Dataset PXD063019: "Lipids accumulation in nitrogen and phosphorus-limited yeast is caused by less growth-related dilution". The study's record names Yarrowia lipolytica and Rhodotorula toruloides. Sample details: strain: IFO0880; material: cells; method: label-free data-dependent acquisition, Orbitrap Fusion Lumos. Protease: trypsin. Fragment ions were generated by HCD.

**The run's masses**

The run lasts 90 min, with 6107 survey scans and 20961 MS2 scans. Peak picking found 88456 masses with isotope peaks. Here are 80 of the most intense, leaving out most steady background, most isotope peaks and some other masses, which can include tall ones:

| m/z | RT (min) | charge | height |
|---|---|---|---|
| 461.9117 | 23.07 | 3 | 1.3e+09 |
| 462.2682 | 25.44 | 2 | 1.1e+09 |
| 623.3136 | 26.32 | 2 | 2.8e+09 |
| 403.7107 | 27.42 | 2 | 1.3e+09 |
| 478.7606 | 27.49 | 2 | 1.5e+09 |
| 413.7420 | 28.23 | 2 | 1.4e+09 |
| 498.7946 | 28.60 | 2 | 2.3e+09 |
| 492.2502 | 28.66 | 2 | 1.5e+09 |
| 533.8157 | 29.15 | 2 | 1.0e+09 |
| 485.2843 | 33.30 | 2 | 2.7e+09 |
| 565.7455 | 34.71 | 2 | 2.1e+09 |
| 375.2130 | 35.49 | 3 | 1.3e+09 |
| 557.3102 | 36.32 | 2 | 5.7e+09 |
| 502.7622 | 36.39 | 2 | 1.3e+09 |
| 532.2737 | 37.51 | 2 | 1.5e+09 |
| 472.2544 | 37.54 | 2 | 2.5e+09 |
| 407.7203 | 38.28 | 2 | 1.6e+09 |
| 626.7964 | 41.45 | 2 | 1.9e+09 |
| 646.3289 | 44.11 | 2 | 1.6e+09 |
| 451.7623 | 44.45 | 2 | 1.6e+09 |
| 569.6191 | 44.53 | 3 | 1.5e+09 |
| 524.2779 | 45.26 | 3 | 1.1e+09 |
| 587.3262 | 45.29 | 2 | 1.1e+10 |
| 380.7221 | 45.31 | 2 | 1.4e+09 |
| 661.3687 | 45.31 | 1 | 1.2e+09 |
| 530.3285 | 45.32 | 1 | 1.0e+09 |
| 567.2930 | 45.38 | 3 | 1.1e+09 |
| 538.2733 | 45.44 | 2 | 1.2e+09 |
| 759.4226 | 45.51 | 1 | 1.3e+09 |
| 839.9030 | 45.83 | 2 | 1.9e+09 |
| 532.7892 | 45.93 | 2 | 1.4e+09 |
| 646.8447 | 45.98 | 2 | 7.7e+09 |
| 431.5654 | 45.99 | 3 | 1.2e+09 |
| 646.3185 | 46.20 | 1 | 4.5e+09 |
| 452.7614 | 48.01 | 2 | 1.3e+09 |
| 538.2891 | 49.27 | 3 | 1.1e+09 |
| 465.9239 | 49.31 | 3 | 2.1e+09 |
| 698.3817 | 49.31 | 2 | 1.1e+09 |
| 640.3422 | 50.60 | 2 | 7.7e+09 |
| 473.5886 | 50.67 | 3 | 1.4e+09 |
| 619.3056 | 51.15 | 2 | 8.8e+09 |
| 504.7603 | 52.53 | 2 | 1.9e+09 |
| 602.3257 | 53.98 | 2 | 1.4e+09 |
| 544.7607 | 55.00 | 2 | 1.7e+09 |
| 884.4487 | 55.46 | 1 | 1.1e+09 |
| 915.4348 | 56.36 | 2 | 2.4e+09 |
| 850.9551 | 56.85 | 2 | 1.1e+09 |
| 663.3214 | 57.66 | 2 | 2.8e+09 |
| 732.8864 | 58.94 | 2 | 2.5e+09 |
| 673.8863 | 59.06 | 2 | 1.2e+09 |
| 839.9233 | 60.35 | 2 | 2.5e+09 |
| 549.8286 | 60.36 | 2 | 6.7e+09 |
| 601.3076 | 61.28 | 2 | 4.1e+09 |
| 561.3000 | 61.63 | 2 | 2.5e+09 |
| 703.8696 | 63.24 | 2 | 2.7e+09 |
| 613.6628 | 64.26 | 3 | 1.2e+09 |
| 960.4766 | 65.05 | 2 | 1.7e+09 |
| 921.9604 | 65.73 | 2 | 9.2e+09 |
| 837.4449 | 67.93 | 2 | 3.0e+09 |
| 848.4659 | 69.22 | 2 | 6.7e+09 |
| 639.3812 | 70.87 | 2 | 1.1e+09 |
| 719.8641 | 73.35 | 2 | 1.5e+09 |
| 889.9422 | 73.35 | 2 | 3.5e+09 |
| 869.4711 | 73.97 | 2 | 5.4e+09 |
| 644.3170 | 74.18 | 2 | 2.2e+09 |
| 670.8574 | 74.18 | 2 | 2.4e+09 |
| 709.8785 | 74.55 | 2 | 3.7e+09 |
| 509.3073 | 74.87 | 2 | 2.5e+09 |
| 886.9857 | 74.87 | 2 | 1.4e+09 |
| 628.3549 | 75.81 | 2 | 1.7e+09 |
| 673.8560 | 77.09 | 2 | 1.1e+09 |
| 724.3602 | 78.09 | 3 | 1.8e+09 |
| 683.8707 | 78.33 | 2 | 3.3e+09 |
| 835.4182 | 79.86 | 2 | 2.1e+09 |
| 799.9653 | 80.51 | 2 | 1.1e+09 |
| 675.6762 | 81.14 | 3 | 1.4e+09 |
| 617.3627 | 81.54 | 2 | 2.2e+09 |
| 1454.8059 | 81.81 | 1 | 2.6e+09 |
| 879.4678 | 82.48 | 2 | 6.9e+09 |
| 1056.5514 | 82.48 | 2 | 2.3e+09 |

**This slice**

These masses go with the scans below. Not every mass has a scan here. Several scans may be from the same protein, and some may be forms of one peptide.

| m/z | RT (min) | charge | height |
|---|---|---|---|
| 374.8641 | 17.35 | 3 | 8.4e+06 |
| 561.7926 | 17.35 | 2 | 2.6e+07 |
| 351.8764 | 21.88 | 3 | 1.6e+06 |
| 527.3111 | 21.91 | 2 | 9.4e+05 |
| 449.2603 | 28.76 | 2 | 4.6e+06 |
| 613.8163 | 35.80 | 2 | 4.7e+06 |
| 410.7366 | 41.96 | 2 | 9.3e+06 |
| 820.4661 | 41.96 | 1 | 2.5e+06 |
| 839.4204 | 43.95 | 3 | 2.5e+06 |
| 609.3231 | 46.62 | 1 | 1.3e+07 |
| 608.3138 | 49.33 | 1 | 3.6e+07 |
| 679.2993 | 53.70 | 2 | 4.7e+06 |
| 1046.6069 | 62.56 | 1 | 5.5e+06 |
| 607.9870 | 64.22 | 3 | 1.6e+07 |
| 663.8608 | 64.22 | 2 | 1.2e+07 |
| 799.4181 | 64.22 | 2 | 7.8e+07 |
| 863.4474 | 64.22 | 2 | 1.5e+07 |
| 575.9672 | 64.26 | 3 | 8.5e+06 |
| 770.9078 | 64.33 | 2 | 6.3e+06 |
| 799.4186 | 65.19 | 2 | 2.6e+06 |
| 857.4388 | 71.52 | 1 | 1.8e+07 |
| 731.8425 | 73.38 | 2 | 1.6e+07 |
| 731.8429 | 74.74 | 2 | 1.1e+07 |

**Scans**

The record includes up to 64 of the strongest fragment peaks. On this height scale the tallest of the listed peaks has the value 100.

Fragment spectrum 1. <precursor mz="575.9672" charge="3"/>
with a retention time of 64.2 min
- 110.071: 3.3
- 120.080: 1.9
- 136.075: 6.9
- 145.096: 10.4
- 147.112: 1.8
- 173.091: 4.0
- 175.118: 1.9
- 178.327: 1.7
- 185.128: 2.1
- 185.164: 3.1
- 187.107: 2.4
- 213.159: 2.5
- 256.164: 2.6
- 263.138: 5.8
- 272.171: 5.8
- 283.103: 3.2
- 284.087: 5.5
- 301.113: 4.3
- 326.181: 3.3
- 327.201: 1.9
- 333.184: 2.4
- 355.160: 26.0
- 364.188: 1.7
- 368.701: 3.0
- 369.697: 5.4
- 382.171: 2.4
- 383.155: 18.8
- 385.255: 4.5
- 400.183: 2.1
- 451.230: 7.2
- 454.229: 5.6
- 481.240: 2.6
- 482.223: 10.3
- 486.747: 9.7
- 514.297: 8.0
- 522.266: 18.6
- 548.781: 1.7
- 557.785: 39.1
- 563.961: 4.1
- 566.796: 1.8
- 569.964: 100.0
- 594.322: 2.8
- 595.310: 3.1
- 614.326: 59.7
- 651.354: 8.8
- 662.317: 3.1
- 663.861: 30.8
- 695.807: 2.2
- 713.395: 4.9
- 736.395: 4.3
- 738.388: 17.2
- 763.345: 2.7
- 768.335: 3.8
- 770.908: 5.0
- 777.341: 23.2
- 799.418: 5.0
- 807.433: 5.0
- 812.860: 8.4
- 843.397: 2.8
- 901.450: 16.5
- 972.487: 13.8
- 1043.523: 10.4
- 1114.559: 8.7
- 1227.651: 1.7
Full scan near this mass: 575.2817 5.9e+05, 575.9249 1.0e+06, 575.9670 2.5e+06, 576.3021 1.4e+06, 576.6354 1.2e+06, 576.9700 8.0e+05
Putative peptide: QGDVVLAAAYSHELPR - very strong
Source protein: Large ribosomal subunit protein uL18 C-terminal eukaryotes domain-containing protein (AAT19DRAFT_13610, A0A2T0AC36)
Fragment ions:
| m/z | ion |
|---|---|
| 110.071 | immonium H |
| 136.075 | immonium Y |
| 175.118 | y1+ |
| 185.128 | internal LA |
| 185.164 | internal VL-CO |
| 213.159 | internal VL |
| 256.164 | internal LAA |
| 272.171 | y2+ |
| 283.103 | b3-H2O+ |
| 284.087 | b3-NH3+ |
| 301.113 | b3+ |
| 326.181 | y5++ |
| 327.201 | internal LAAA |
| 369.697 | y6++ |
| 382.171 | b4-H2O+ |
| 383.155 | b4-NH3+ |
| 385.255 | y3+ |
| 400.183 | b4+ |
| 451.230 | y7++ |
| 481.240 | b5-H2O+ |
| 482.223 | b5-NH3+ |
| 486.747 | y8++ |
| 514.297 | y4+ |
| 522.266 | y9++ |
| 548.781 | y10-H2O++ |
| 557.785 | y10++ |
| 569.964 | precursor-H2O+++ |
| 594.322 | b6-H2O+ |
| 595.310 | b6-NH3+ |
| 614.326 | y11++ |
| 651.354 | y5+ |
| 662.317 | b13-H2O++ |
| 663.861 | y12++ |
| 713.395 | y13++ |
| 736.395 | b8-H2O+ |
| 738.388 | y6+ |
| 770.908 | y14++ |
| 799.418 | y15++ |
| 807.433 | b9-H2O+ |
| 901.450 | y7+ |
| 972.487 | y8+ |
| 1043.523 | y9+ |
| 1114.559 | y10+ |
| 1227.651 | y11+ |

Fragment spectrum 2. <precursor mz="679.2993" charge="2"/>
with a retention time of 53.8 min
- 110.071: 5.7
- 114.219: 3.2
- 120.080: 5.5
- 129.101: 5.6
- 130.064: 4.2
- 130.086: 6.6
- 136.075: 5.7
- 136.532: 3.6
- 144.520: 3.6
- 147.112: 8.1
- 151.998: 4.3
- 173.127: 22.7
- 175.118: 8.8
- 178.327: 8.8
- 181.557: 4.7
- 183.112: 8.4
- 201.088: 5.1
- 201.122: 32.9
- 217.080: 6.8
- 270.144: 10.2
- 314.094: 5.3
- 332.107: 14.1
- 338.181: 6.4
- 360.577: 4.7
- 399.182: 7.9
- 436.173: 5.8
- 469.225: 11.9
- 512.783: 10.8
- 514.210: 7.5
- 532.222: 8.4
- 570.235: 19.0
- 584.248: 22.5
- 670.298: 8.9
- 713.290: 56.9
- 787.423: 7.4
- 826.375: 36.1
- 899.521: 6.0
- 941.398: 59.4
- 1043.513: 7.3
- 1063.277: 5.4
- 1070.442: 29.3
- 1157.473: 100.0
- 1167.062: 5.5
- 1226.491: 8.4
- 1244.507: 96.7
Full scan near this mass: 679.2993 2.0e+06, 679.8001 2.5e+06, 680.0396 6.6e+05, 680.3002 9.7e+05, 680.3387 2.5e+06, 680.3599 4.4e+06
Putative peptide: ISSEDIEDMYR - very strong
Source protein: Large ribosomal subunit protein uL18 C-terminal eukaryotes domain-containing protein (AAT19DRAFT_13610, A0A2T0AC36)
Fragment ions:
| m/z | ion |
|---|---|
| 136.075 | immonium Y |
| 173.127 | a2+ |
| 175.118 | y1+ |
| 183.112 | b2-H2O+ |
| 201.122 | b2+ |
| 217.080 | internal SE |
| 270.144 | b3-H2O+ |
| 314.094 | internal SED-H2O |
| 332.107 | internal SED |
| 338.181 | y2+ |
| 399.182 | b4-H2O+ |
| 469.225 | y3+ |
| 514.210 | b5-H2O+ |
| 532.222 | b5+ |
| 570.235 | y9-H2O++ |
| 584.248 | y4+ |
| 670.298 | precursor-H2O++ |
| 713.290 | y5+ |
| 826.375 | y6+ |
| 941.398 | y7+ |
| 1070.442 | y8+ |
| 1157.473 | y9+ |
| 1226.491 | y10-H2O+ |
| 1244.507 | y10+ |

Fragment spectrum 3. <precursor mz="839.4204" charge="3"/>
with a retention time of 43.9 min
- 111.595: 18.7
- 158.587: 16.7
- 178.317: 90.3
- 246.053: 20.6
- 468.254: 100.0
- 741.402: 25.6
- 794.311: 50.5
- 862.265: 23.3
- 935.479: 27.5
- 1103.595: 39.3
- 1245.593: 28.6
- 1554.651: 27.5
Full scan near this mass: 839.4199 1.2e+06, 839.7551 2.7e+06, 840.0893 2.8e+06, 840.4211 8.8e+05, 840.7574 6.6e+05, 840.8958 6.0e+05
Putative peptide: QSYRQPSTPAEPAPAPPPGDSLPR - weak
Source protein: Putative glycerol-3-phosphate O-acyltransferase (FGENESH: predicted gene_7.308, A0A0K3CHG4), if the peptide is right
Fragment ions:
| m/z | ion |
|---|---|
| 468.254 | y9++ |
| 741.402 | y7+ |
| 1103.595 | y11+ |
| 1245.593 | b11+ |

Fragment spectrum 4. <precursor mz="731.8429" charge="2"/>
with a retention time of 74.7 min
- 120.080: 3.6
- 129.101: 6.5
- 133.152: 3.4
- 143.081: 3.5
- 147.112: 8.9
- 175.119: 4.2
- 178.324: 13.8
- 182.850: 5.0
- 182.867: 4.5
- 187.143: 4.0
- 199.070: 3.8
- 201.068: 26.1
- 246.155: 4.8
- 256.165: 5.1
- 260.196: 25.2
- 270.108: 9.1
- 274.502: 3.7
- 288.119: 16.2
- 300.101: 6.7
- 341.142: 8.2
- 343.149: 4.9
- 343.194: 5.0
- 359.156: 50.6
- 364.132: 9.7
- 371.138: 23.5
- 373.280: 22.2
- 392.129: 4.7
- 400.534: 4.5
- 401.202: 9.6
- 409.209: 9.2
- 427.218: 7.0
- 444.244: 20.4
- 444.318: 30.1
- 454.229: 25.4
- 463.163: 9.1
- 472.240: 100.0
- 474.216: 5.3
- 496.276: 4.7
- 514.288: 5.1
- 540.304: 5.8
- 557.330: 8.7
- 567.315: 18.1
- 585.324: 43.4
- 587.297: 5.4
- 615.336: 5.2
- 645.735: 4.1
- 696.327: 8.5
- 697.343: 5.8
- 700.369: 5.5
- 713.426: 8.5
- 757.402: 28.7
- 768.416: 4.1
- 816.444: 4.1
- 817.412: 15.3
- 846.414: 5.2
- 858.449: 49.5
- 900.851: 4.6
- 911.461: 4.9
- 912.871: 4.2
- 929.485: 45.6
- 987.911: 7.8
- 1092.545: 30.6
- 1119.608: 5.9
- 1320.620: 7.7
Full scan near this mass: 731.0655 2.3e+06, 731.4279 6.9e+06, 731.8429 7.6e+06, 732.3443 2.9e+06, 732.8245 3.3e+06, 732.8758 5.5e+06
Putative peptide: AAC[Nethylmaleimide]YATGLLC[Nethylmaleimide]AR - very strong
Source protein: Large ribosomal subunit protein uL18 C-terminal eukaryotes domain-containing protein (AAT19DRAFT_13610, A0A2T0AC36)
Fragment ions:
| m/z | ion |
|---|---|
| 143.081 | b2+ |
| 175.119 | y1+ |
| 246.155 | y2+ |
| 343.149 | a3+ |
| 371.138 | b3+ |
| 463.163 | internal AC[Nethylmaleimide]Y |
| 474.216 | y3+ |
| 587.297 | y4+ |
| 696.327 | y11++ |
| 700.369 | y5+ |
| 757.402 | y6+ |
| 858.449 | y7+ |
| 911.461 | y8-H2O+ |
| 929.485 | y8+ |
| 1092.545 | y9+ |
| 1320.620 | y10+ |

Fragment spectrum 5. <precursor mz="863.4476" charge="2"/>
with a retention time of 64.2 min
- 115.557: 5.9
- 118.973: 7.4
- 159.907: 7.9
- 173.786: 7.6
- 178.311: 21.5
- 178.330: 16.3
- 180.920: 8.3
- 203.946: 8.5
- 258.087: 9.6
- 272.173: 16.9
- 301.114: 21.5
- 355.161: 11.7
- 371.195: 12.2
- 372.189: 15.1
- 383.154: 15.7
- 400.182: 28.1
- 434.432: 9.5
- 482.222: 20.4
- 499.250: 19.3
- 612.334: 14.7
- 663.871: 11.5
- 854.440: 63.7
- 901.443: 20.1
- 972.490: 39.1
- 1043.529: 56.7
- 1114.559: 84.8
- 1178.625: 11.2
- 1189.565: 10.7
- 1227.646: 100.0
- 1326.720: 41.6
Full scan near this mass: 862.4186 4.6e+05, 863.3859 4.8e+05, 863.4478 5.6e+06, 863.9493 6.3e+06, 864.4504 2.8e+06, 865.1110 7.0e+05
The same neutral mass as scan 1, at another charge and at about the same time. Shared peaks include scan 1's b4+, y2+, y7+, y8+, y9+, y10+, y11+ and y12++.
Putative peptide: QGDVVLAAAYSHELPR - very strong
Source protein: Large ribosomal subunit protein uL18 C-terminal eukaryotes domain-containing protein (AAT19DRAFT_13610, A0A2T0AC36)
Fragment ions:
| m/z | ion |
|---|---|
| 272.173 | y2+ |
| 301.114 | b3+ |
| 371.195 | internal GDVV |
| 372.189 | a4+ |
| 383.154 | b4-NH3+ |
| 400.182 | b4+ |
| 482.222 | b5-NH3+ |
| 499.250 | b5+ |
| 612.334 | b6+ |
| 663.871 | y12++ |
| 854.440 | precursor-H2O++ |
| 901.443 | y7+ |
| 972.490 | y8+ |
| 1043.529 | y9+ |
| 1114.559 | y10+ |
| 1227.646 | y11+ |
| 1326.720 | y12+ |

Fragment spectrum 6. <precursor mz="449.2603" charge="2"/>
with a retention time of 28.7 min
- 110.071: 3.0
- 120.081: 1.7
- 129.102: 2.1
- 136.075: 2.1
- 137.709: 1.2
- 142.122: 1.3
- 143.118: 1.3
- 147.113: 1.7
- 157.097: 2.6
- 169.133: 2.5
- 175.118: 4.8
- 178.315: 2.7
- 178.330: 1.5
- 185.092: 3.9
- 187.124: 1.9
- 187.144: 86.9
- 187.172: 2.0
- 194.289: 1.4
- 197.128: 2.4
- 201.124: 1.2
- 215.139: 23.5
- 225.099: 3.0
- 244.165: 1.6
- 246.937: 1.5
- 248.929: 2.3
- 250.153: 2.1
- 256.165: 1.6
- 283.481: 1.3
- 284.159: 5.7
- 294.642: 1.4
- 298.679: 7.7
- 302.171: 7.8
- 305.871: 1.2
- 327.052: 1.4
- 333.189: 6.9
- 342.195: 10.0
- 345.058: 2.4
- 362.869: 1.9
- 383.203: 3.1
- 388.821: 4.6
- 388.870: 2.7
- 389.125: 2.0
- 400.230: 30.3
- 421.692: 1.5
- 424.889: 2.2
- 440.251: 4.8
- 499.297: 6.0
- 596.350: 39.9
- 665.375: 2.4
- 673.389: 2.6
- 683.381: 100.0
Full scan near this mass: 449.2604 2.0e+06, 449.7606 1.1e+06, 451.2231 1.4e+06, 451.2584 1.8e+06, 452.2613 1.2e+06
Putative peptide: TISPVPQR - very strong
Source protein: Putative glycerol-3-phosphate O-acyltransferase (FGENESH: predicted gene_7.308, A0A0K3CHG4)
Fragment ions:
| m/z | ion |
|---|---|
| 157.097 | internal SP-CO |
| 175.118 | y1+ |
| 185.092 | internal SP |
| 187.144 | a2+ |
| 197.128 | b2-H2O+ |
| 201.124 | internal IS |
| 215.139 | b2+ |
| 250.153 | y4++ |
| 284.159 | b3-H2O+ |
| 298.679 | y5++ |
| 302.171 | b3+ |
| 333.189 | y6-H2O++ |
| 342.195 | y6++ |
| 383.203 | y3-NH3+ |
| 400.230 | y3+ |
| 440.251 | precursor-H2O++ |
| 499.297 | y4+ |
| 596.350 | y5+ |
| 665.375 | y6-H2O+ |
| 683.381 | y6+ |

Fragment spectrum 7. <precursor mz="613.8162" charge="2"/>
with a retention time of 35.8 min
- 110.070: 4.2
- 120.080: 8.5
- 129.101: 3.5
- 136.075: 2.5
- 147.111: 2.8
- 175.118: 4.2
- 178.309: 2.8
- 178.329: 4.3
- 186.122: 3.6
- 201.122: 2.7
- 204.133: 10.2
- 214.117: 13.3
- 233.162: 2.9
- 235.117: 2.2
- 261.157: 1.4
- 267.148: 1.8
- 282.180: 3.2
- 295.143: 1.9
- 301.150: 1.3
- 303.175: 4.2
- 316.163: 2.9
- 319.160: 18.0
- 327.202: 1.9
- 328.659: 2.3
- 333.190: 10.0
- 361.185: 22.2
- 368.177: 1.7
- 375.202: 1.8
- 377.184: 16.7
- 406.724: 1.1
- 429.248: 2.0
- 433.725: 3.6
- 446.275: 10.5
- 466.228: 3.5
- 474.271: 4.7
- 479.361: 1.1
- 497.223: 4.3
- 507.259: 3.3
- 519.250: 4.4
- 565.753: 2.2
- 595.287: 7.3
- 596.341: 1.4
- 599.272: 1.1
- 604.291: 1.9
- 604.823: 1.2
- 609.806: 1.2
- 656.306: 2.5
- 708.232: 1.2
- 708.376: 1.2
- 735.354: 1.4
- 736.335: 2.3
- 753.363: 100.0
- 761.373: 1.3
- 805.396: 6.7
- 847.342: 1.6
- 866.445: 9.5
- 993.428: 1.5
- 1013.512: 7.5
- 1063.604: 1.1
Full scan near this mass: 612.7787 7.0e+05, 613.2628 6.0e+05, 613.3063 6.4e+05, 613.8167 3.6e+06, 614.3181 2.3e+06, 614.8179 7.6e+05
Putative peptide: GGVFIPHSEQR - very strong
Source protein: Large ribosomal subunit protein uL18 C-terminal eukaryotes domain-containing protein (AAT19DRAFT_13610, A0A2T0AC36)
Fragment ions:
| m/z | ion |
|---|---|
| 110.070 | immonium H |
| 120.080 | immonium F |
| 175.118 | y1+ |
| 186.122 | a3+ |
| 214.117 | b3+ |
| 233.162 | internal FI-CO |
| 235.117 | internal PH |
| 261.157 | internal FI |
| 303.175 | y2+ |
| 328.659 | y5++ |
| 333.190 | a4+ |
| 361.185 | b4+ |
| 368.177 | y6-H2O++ |
| 377.184 | y6++ |
| 433.725 | y7++ |
| 446.275 | a5+ |
| 474.271 | b5+ |
| 507.259 | y8++ |
| 519.250 | y4+ |
| 656.306 | y5+ |
| 708.376 | b7+ |
| 735.354 | y6-H2O+ |
| 736.335 | y6-NH3+ |
| 753.363 | y6+ |
| 866.445 | y7+ |
| 1013.512 | y8+ |

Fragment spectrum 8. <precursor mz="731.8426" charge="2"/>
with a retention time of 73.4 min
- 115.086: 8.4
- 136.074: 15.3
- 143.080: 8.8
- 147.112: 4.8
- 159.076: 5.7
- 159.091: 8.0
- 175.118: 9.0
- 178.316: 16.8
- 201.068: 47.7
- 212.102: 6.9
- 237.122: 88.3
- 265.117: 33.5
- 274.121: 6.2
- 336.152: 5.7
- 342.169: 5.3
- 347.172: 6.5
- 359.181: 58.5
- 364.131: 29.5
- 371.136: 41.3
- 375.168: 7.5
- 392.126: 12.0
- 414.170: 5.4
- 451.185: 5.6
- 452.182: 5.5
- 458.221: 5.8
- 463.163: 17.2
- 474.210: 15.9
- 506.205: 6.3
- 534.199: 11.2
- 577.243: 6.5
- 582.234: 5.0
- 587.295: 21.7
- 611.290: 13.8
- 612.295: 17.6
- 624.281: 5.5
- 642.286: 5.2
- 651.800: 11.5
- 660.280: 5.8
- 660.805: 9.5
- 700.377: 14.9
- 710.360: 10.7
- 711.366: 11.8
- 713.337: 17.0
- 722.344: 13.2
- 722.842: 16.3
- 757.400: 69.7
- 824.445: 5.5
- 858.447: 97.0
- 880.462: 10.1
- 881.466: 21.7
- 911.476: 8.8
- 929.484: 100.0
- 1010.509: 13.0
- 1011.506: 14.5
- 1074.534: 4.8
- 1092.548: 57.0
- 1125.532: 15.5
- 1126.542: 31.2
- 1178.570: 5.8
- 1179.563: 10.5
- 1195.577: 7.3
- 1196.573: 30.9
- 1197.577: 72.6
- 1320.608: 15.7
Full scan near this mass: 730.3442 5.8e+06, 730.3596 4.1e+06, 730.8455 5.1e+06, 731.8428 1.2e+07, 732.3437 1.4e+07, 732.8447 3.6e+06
The same precursor as scan 4. The peaks in common include scan 4's y3+, y4+, y5+, y6+, y7+, y8+, y9+ and y10+.
Putative peptide: AAC[Nethylmaleimide]YATGLLC[Nethylmaleimide]AR - very strong
Source protein: Large ribosomal subunit protein uL18 C-terminal eukaryotes domain-containing protein (AAT19DRAFT_13610, A0A2T0AC36)
Fragment ions:
| m/z | ion |
|---|---|
| 115.086 | a2+ |
| 136.074 | immonium Y |
| 143.080 | b2+ |
| 159.076 | internal TG |
| 175.118 | y1+ |
| 336.152 | internal YAT |
| 364.131 | internal C[Nethylmaleimide]Y-CO |
| 371.136 | b3+ |
| 392.126 | internal C[Nethylmaleimide]Y |
| 463.163 | internal AC[Nethylmaleimide]Y |
| 474.210 | y3+ |
| 506.205 | a4+ |
| 534.199 | b4+ |
| 587.295 | y4+ |
| 651.800 | y10-H2O++ |
| 660.805 | y10++ |
| 700.377 | y5+ |
| 722.842 | precursor-H2O++ |
| 757.400 | y6+ |
| 858.447 | y7+ |
| 911.476 | y8-H2O+ |
| 929.484 | y8+ |
| 1074.534 | y9-H2O+ |
| 1092.548 | y9+ |
| 1320.608 | y10+ |

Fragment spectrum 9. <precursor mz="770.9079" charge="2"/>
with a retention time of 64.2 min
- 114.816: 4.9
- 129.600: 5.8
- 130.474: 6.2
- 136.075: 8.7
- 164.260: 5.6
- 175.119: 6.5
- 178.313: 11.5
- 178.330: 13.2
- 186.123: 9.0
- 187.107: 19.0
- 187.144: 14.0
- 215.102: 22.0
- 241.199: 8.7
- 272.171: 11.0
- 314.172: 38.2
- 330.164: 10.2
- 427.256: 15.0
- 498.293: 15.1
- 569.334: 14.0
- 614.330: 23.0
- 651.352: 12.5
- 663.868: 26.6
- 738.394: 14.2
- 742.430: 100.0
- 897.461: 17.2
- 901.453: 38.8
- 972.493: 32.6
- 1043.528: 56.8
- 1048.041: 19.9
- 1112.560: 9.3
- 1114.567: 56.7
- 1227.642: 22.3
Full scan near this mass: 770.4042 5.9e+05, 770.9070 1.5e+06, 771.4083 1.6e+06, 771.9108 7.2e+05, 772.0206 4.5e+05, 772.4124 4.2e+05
Relative to scan 1, the neutral mass is about 185.08 Da lighter. Recurring here: that scan's y6+, y7+, y8+, y9+, y10+, y11+, y11++ and y12++. Moved by the same mass: that scan's b4+ to 215.102 (b2+ here).
Putative peptide: DVVLAAAYSHELPR - very strong
Source protein: Large ribosomal subunit protein uL18 C-terminal eukaryotes domain-containing protein (AAT19DRAFT_13610, A0A2T0AC36)
Fragment ions:
| m/z | ion |
|---|---|
| 136.075 | immonium Y |
| 175.119 | y1+ |
| 187.107 | a2+ |
| 215.102 | b2+ |
| 272.171 | y2+ |
| 314.172 | b3+ |
| 427.256 | b4+ |
| 498.293 | b5+ |
| 569.334 | b6+ |
| 614.330 | y11++ |
| 651.352 | y5+ |
| 663.868 | y12++ |
| 738.394 | y6+ |
| 901.453 | y7+ |
| 972.493 | y8+ |
| 1043.528 | y9+ |
| 1114.567 | y10+ |
| 1227.642 | y11+ |

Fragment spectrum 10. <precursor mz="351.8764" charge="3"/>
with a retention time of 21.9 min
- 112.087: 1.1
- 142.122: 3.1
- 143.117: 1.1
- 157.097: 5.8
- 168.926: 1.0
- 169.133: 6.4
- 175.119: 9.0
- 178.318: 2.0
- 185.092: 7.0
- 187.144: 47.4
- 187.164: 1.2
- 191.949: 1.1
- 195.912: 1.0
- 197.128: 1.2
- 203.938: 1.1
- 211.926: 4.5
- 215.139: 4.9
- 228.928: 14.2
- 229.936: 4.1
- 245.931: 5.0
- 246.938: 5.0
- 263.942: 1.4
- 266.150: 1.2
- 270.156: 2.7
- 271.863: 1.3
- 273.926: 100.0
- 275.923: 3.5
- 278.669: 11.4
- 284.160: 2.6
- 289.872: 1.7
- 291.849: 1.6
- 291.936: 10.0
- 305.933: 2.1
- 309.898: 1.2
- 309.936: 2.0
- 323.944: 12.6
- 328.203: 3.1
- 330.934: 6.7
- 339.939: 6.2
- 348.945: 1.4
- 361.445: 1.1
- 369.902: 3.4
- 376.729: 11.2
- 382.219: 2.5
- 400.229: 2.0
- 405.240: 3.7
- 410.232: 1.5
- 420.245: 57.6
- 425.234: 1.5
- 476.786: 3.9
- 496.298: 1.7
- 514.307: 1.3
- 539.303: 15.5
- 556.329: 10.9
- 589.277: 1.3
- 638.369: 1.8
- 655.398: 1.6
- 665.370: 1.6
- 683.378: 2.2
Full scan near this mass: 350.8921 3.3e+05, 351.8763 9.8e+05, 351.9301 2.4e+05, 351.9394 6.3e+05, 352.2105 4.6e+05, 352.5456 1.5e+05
Relative to scan 6, this peptide measures about 156.10 Da heavier. Shared peaks include scan 6's b2+ and y1+. Moved by the same mass, divided by the ion's charge: that scan's y3+ to 556.329 (y4+ here), y4+ to 655.398 (y5+ here), y4++ to 328.203 (y5++ here), y5++ to 376.729 (y6++ here), y6++ to 420.245 (y7++ here).
Putative peptide: TISPVPQRR - very strong
Source protein: Putative glycerol-3-phosphate O-acyltransferase (FGENESH: predicted gene_7.308, A0A0K3CHG4)
Fragment ions:
| m/z | ion |
|---|---|
| 112.087 | immonium R-NH3 |
| 157.097 | internal SP-CO |
| 175.119 | y1+ |
| 185.092 | internal SP |
| 187.144 | a2+ |
| 197.128 | b2-H2O+ |
| 215.139 | b2+ |
| 270.156 | y4-NH3++ |
| 278.669 | y4++ |
| 284.160 | b3-H2O+ |
| 328.203 | y5++ |
| 376.729 | y6++ |
| 382.219 | internal PQR |
| 420.245 | y7++ |
| 476.786 | y8++ |
| 539.303 | y4-NH3+ |
| 556.329 | y4+ |
| 638.369 | y5-NH3+ |
| 655.398 | y5+ |

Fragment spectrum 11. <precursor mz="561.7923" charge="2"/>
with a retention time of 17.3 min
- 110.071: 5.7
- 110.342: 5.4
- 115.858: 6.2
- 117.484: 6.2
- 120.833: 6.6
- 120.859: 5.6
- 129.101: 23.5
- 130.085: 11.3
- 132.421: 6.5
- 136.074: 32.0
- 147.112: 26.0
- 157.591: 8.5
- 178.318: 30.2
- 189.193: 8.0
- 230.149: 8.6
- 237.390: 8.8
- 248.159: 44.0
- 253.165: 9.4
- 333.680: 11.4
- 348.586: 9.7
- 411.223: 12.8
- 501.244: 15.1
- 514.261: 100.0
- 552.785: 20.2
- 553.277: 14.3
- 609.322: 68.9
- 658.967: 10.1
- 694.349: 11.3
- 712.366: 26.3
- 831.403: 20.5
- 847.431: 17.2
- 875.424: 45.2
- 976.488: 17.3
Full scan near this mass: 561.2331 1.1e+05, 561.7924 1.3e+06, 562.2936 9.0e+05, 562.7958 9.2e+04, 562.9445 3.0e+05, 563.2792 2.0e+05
Putative peptide: IREDPTYTK - very strong
Source protein: Large ribosomal subunit protein uL18 C-terminal eukaryotes domain-containing protein (AAT19DRAFT_13610, A0A2T0AC36)
Fragment ions:
| m/z | ion |
|---|---|
| 129.101 | y1-H2O+ |
| 130.085 | y1-NH3+ |
| 136.074 | immonium Y |
| 147.112 | y1+ |
| 230.149 | y2-H2O+ |
| 248.159 | y2+ |
| 253.165 | b2-NH3+ |
| 411.223 | y3+ |
| 514.261 | b4+ |
| 552.785 | precursor-H2O++ |
| 553.277 | precursor-NH3++ |
| 609.322 | y5+ |
| 694.349 | b6-H2O+ |
| 712.366 | b6+ |
| 847.431 | a7+ |
| 875.424 | b7+ |

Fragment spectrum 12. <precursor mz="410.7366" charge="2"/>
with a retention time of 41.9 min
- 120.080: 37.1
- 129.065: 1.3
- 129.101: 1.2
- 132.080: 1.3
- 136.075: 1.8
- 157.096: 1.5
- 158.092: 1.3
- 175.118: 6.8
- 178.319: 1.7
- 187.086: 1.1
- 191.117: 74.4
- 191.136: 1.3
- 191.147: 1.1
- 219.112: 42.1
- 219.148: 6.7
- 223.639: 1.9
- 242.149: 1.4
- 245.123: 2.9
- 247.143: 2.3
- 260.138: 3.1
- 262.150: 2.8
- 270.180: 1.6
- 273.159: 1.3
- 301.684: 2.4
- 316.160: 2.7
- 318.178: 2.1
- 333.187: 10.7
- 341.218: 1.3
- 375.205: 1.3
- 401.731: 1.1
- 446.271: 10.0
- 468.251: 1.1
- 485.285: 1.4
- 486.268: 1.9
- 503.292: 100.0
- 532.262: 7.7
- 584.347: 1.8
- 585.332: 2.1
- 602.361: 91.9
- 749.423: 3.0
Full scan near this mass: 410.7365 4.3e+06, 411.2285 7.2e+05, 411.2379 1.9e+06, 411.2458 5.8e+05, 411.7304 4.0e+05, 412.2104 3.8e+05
Putative peptide: AFVGLASR - very strong
Source protein: Putative glycerol-3-phosphate O-acyltransferase (FGENESH: predicted gene_7.308, A0A0K3CHG4)
Fragment ions:
| m/z | ion |
|---|---|
| 120.080 | immonium F |
| 129.101 | internal VG-CO |
| 157.096 | internal VG |
| 158.092 | y1-NH3+ |
| 175.118 | y1+ |
| 191.117 | a2+ |
| 219.112 | b2+ |
| 219.148 | internal FV-CO |
| 223.639 | y4++ |
| 242.149 | internal GLA |
| 245.123 | y2-NH3+ |
| 247.143 | internal FV |
| 262.150 | y2+ |
| 270.180 | internal VGL |
| 301.684 | y6++ |
| 316.160 | y3-NH3+ |
| 318.178 | b3+ |
| 333.187 | y3+ |
| 341.218 | internal VGLA |
| 375.205 | b4+ |
| 401.731 | precursor-H2O++ |
| 446.271 | y4+ |
| 485.285 | y5-H2O+ |
| 486.268 | y5-NH3+ |
| 503.292 | y5+ |
| 584.347 | y6-H2O+ |
| 585.332 | y6-NH3+ |
| 602.361 | y6+ |
| 749.423 | y7+ |

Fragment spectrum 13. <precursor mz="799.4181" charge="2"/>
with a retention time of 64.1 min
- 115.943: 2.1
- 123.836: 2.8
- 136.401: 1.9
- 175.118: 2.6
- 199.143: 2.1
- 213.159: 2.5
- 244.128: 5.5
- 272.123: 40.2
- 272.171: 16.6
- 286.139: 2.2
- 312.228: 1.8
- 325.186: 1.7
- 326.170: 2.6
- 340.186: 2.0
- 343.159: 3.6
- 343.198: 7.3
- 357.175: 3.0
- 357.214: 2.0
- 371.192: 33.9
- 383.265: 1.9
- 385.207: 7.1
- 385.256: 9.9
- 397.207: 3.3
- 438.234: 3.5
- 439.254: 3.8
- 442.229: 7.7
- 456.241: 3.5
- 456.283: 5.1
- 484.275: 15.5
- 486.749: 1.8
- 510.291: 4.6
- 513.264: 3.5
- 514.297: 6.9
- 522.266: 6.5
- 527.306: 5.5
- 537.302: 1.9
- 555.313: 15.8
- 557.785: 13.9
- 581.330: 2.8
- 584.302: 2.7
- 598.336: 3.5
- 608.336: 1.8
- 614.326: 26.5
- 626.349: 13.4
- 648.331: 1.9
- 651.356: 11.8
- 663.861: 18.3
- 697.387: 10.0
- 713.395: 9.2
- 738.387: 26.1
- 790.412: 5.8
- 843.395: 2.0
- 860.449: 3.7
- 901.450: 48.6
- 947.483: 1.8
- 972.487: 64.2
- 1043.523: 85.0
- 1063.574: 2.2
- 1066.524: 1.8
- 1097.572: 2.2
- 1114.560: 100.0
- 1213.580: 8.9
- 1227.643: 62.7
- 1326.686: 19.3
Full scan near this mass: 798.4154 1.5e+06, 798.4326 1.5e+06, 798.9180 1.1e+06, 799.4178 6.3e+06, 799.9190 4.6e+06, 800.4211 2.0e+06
Relative to scan 9, the neutral mass is about 57.02 Da heavier. The peaks in common include that scan's y6+, y7+, y8+, y9+, y10+, y11+, y11++ and y12++. Shifted by that mass: that scan's b2+ to 272.123 (b3+ here), b3+ to 371.192 (b4+ here), b4+ to 484.275 (b5+ here), b5+ to 555.313 (b6+ here), b6+ to 626.349 (b7+ here).
Putative peptide: GDVVLAAAYSHELPR - very strong
Source protein: Large ribosomal subunit protein uL18 C-terminal eukaryotes domain-containing protein (AAT19DRAFT_13610, A0A2T0AC36)
Fragment ions:
| m/z | ion |
|---|---|
| 175.118 | y1+ |
| 199.143 | internal VV |
| 213.159 | internal VL |
| 244.128 | a3+ |
| 272.123 | b3+ |
| 272.171 | y2+ |
| 312.228 | internal VVL |
| 340.186 | internal ELP |
| 343.198 | a4+ |
| 371.192 | b4+ |
| 383.265 | internal VVLA |
| 385.256 | y3+ |
| 456.283 | a5+ |
| 484.275 | b5+ |
| 486.749 | y8++ |
| 513.264 | y9-H2O++ |
| 514.297 | y4+ |
| 522.266 | y9++ |
| 537.302 | b6-H2O+ |
| 555.313 | b6+ |
| 557.785 | y10++ |
| 608.336 | b7-H2O+ |
| 614.326 | y11++ |
| 626.349 | b7+ |
| 651.356 | y5+ |
| 663.861 | y12++ |
| 697.387 | b8+ |
| 713.395 | y13++ |
| 738.387 | y6+ |
| 790.412 | precursor-H2O++ |
| 860.449 | b9+ |
| 901.450 | y7+ |
| 947.483 | b10+ |
| 972.487 | y8+ |
| 1043.523 | y9+ |
| 1066.524 | b11-H2O+ |
| 1114.560 | y10+ |
| 1213.580 | b12+ |
| 1227.643 | y11+ |

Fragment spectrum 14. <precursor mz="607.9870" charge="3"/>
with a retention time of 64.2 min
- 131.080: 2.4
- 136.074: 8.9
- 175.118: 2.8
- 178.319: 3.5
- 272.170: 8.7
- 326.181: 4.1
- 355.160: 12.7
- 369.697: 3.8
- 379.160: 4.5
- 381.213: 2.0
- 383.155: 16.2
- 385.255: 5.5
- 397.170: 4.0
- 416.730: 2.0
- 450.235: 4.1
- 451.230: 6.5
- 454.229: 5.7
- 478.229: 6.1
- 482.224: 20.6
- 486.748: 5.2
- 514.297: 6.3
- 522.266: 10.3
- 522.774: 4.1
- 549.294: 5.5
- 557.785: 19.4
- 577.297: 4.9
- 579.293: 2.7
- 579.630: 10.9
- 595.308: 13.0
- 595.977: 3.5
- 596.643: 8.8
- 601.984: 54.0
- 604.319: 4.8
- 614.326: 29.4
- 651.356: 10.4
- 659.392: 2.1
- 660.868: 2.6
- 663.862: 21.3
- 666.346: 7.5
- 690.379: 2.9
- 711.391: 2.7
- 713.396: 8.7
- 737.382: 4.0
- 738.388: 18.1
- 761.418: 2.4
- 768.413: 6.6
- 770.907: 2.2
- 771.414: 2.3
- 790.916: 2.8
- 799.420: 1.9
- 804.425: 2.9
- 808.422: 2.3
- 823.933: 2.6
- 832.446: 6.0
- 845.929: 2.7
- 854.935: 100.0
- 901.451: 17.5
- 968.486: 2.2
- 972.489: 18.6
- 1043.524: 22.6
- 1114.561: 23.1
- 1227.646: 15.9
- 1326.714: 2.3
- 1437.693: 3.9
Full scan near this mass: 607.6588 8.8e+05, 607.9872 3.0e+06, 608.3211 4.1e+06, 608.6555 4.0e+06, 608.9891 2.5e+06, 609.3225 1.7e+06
Relative to scan 5, this peptide measures about 96.06 Da heavier. The two peak together, so the shorter may have broken off the longer in the ion source. Shared peaks include that scan's y2+, y7+, y8+, y9+, y10+, y11+, y12+ and y12++. Shifted by that mass: that scan's b3+ to 397.170 (b4+ here), b5+ to 595.308 (b6+ here).
Putative peptide: LQ[Ammonia-loss]GDVVLAAAYSHELPR - moderate
Source protein: Large ribosomal subunit protein uL18 C-terminal eukaryotes domain-containing protein (AAT19DRAFT_13610, A0A2T0AC36), if the peptide is right
Fragment ions:
| m/z | ion |
|---|---|
| 136.074 | immonium Y |
| 175.118 | y1+ |
| 272.170 | y2+ |
| 326.181 | y5++ |
| 369.697 | y6++ |
| 379.160 | b4-H2O+ |
| 383.155 | internal Q[Ammonia-loss]GDV |
| 385.255 | y3+ |
| 397.170 | b4+ |
| 451.230 | y7++ |
| 478.229 | b5-H2O+ |
| 486.748 | y8++ |
| 514.297 | y4+ |
| 522.266 | y9++ |
| 557.785 | y10++ |
| 577.297 | b6-H2O+ |
| 595.308 | b6+ |
| 601.984 | precursor-H2O+++ |
| 614.326 | y11++ |
| 651.356 | y5+ |
| 663.862 | y12++ |
| 690.379 | b7-H2O+ |
| 713.396 | y13++ |
| 738.388 | y6+ |
| 761.418 | b8-H2O+ |
| 770.907 | y14++ |
| 771.414 | y14++ M+1 |
| 799.420 | y15++ |
| 845.929 | y16-H2O++ |
| 854.935 | y16++ |
| 901.451 | y7+ |
| 972.489 | y8+ |
| 1043.524 | y9+ |
| 1114.561 | y10+ |
| 1227.646 | y11+ |
| 1326.714 | y12+ |
| 1437.693 | b14+ |

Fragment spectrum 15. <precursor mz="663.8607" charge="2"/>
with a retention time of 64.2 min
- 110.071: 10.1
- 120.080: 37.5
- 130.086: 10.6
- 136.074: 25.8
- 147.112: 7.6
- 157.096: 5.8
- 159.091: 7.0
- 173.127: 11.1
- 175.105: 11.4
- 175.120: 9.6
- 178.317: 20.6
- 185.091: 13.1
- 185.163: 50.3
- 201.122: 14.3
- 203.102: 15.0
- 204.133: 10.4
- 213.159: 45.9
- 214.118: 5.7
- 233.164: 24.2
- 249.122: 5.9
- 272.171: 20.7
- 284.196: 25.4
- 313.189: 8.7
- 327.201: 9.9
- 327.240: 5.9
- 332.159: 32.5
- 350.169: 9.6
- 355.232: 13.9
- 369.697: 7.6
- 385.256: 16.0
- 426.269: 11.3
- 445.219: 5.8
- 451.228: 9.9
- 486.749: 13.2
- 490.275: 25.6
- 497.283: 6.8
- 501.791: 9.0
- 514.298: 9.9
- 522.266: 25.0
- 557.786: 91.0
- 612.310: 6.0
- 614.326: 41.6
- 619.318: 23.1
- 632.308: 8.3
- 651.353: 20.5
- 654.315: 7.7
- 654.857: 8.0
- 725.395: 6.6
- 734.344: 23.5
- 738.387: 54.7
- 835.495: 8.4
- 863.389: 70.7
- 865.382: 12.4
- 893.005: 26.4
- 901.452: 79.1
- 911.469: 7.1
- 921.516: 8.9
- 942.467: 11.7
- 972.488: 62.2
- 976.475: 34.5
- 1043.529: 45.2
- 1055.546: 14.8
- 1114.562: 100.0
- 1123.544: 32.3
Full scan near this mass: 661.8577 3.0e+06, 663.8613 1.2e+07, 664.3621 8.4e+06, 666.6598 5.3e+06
Against scan 9, this peptide measures about 214.09 Da lighter. Recurring here: that scan's y2+, y5+, y6+, y7+, y8+, y9+, y10+ and y11++. Moved by the same mass: scan 9's b4+ to 213.159 (b2+ here), b5+ to 284.196 (b3+ here), b6+ to 355.232 (b4+ here).
Putative peptide: VLAAAYSHELPR - very strong
Source protein: Large ribosomal subunit protein uL18 C-terminal eukaryotes domain-containing protein (AAT19DRAFT_13610, A0A2T0AC36)
Fragment ions:
| m/z | ion |
|---|---|
| 110.071 | immonium H |
| 136.074 | immonium Y |
| 175.120 | y1+ |
| 185.163 | a2+ |
| 213.159 | b2+ |
| 214.118 | internal AAA |
| 272.171 | y2+ |
| 284.196 | b3+ |
| 327.201 | internal LAAA |
| 327.240 | a4+ |
| 355.232 | b4+ |
| 369.697 | y6++ |
| 385.256 | y3+ |
| 426.269 | b5+ |
| 451.228 | y7++ |
| 486.749 | y8++ |
| 514.298 | y4+ |
| 522.266 | y9++ |
| 557.786 | y10++ |
| 614.326 | y11++ |
| 651.353 | y5+ |
| 654.857 | precursor-H2O++ |
| 738.387 | y6+ |
| 901.452 | y7+ |
| 942.467 | b9+ |
| 972.488 | y8+ |
| 1043.529 | y9+ |
| 1055.546 | b10+ |
| 1114.562 | y10+ |

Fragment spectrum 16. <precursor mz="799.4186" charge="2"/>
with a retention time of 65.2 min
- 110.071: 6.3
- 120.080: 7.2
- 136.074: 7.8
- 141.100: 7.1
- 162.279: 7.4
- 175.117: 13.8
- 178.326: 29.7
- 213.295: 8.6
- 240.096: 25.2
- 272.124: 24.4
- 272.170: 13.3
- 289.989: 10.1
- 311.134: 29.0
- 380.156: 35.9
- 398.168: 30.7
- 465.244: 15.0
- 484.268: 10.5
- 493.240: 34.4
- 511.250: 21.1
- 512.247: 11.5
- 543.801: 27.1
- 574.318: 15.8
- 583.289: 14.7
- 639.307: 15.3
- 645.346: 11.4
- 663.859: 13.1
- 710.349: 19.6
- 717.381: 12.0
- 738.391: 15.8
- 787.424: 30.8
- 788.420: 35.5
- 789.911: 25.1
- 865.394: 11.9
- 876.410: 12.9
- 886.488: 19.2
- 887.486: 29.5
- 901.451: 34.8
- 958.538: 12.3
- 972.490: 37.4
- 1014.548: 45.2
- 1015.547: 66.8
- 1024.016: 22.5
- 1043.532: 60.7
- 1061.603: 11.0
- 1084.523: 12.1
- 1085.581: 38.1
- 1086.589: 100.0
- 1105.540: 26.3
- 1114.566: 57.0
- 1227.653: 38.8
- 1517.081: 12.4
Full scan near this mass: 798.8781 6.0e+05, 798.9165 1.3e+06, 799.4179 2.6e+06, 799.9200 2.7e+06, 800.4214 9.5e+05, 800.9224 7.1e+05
Same precursor as scan 13. Recurring here: that scan's y2+, y6+, y7+, y8+, y9+, y10+, y11+ and y12++.
Putative peptide: GDVVLAAAYSHELPR - very strong
Source protein: Large ribosomal subunit protein uL18 C-terminal eukaryotes domain-containing protein (AAT19DRAFT_13610, A0A2T0AC36)
Fragment ions:
| m/z | ion |
|---|---|
| 110.071 | immonium H |
| 136.074 | immonium Y |
| 175.117 | y1+ |
| 272.124 | b3+ |
| 272.170 | y2+ |
| 484.268 | b5+ |
| 663.859 | y12++ |
| 738.391 | y6+ |
| 901.451 | y7+ |
| 972.490 | y8+ |
| 1043.532 | y9+ |
| 1084.523 | b11+ |
| 1114.566 | y10+ |
| 1227.653 | y11+ |

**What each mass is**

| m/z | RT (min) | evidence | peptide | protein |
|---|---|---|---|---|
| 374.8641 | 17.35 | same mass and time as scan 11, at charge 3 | IREDPTYTK | Large ribosomal subunit protein uL18 C-terminal eukaryotes domain-containing protein (A0A2T0AC36) |
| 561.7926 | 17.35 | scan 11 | IREDPTYTK | Large ribosomal subunit protein uL18 C-terminal eukaryotes domain-containing protein (A0A2T0AC36) |
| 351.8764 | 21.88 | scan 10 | TISPVPQRR | Putative glycerol-3-phosphate O-acyltransferase (A0A0K3CHG4) |
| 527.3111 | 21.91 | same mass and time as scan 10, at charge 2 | TISPVPQRR | Putative glycerol-3-phosphate O-acyltransferase (A0A0K3CHG4) |
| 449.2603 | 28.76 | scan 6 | TISPVPQR | Putative glycerol-3-phosphate O-acyltransferase (A0A0K3CHG4) |
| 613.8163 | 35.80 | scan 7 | GGVFIPHSEQR | Large ribosomal subunit protein uL18 C-terminal eukaryotes domain-containing protein (A0A2T0AC36) |
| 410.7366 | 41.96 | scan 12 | AFVGLASR | Putative glycerol-3-phosphate O-acyltransferase (A0A0K3CHG4) |
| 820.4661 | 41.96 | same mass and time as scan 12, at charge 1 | AFVGLASR | Putative glycerol-3-phosphate O-acyltransferase (A0A0K3CHG4) |
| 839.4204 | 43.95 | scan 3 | QSYRQPSTPAEPAPAPPPGDSLPR (uncertain) | Putative glycerol-3-phosphate O-acyltransferase (A0A0K3CHG4), if the peptide is right |
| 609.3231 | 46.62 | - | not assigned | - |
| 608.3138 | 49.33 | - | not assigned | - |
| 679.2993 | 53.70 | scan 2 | ISSEDIEDMYR | Large ribosomal subunit protein uL18 C-terminal eukaryotes domain-containing protein (A0A2T0AC36) |
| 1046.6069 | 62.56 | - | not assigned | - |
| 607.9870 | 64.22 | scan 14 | LQ[Ammonia-loss]GDVVLAAAYSHELPR (uncertain) | Large ribosomal subunit protein uL18 C-terminal eukaryotes domain-containing protein (A0A2T0AC36), if the peptide is right |
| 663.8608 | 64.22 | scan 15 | VLAAAYSHELPR | Large ribosomal subunit protein uL18 C-terminal eukaryotes domain-containing protein (A0A2T0AC36) |
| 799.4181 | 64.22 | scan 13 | GDVVLAAAYSHELPR | Large ribosomal subunit protein uL18 C-terminal eukaryotes domain-containing protein (A0A2T0AC36) |
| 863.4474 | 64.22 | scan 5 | QGDVVLAAAYSHELPR | Large ribosomal subunit protein uL18 C-terminal eukaryotes domain-containing protein (A0A2T0AC36) |
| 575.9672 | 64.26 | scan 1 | QGDVVLAAAYSHELPR | Large ribosomal subunit protein uL18 C-terminal eukaryotes domain-containing protein (A0A2T0AC36) |
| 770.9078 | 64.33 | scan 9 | DVVLAAAYSHELPR | Large ribosomal subunit protein uL18 C-terminal eukaryotes domain-containing protein (A0A2T0AC36) |
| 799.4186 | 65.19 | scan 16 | GDVVLAAAYSHELPR | Large ribosomal subunit protein uL18 C-terminal eukaryotes domain-containing protein (A0A2T0AC36) |
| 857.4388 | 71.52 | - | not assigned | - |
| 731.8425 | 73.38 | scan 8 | AAC[Nethylmaleimide]YATGLLC[Nethylmaleimide]AR | Large ribosomal subunit protein uL18 C-terminal eukaryotes domain-containing protein (A0A2T0AC36) |
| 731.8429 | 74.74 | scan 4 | AAC[Nethylmaleimide]YATGLLC[Nethylmaleimide]AR | Large ribosomal subunit protein uL18 C-terminal eukaryotes domain-containing protein (A0A2T0AC36) |

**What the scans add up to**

- Scans 1, 2, 4, 5, 7, 8, 9, 11, 13, 15 and 16: 8 peptides of Large ribosomal subunit protein uL18 C-terminal eukaryotes domain-containing protein (AAT19DRAFT_13610, A0A2T0AC36). These scans cover residues 90-105, 116-127, 189-199, 251-261 and 267-275 of its 317 residues. Scan 14 may belong here too.
- Scans 6, 10 and 12: 3 peptides of Putative glycerol-3-phosphate O-acyltransferase (FGENESH: predicted gene_7.308, A0A0K3CHG4). These scans cover residues 84-92 and 255-262 of its 906 residues. Scan 3 may belong here too.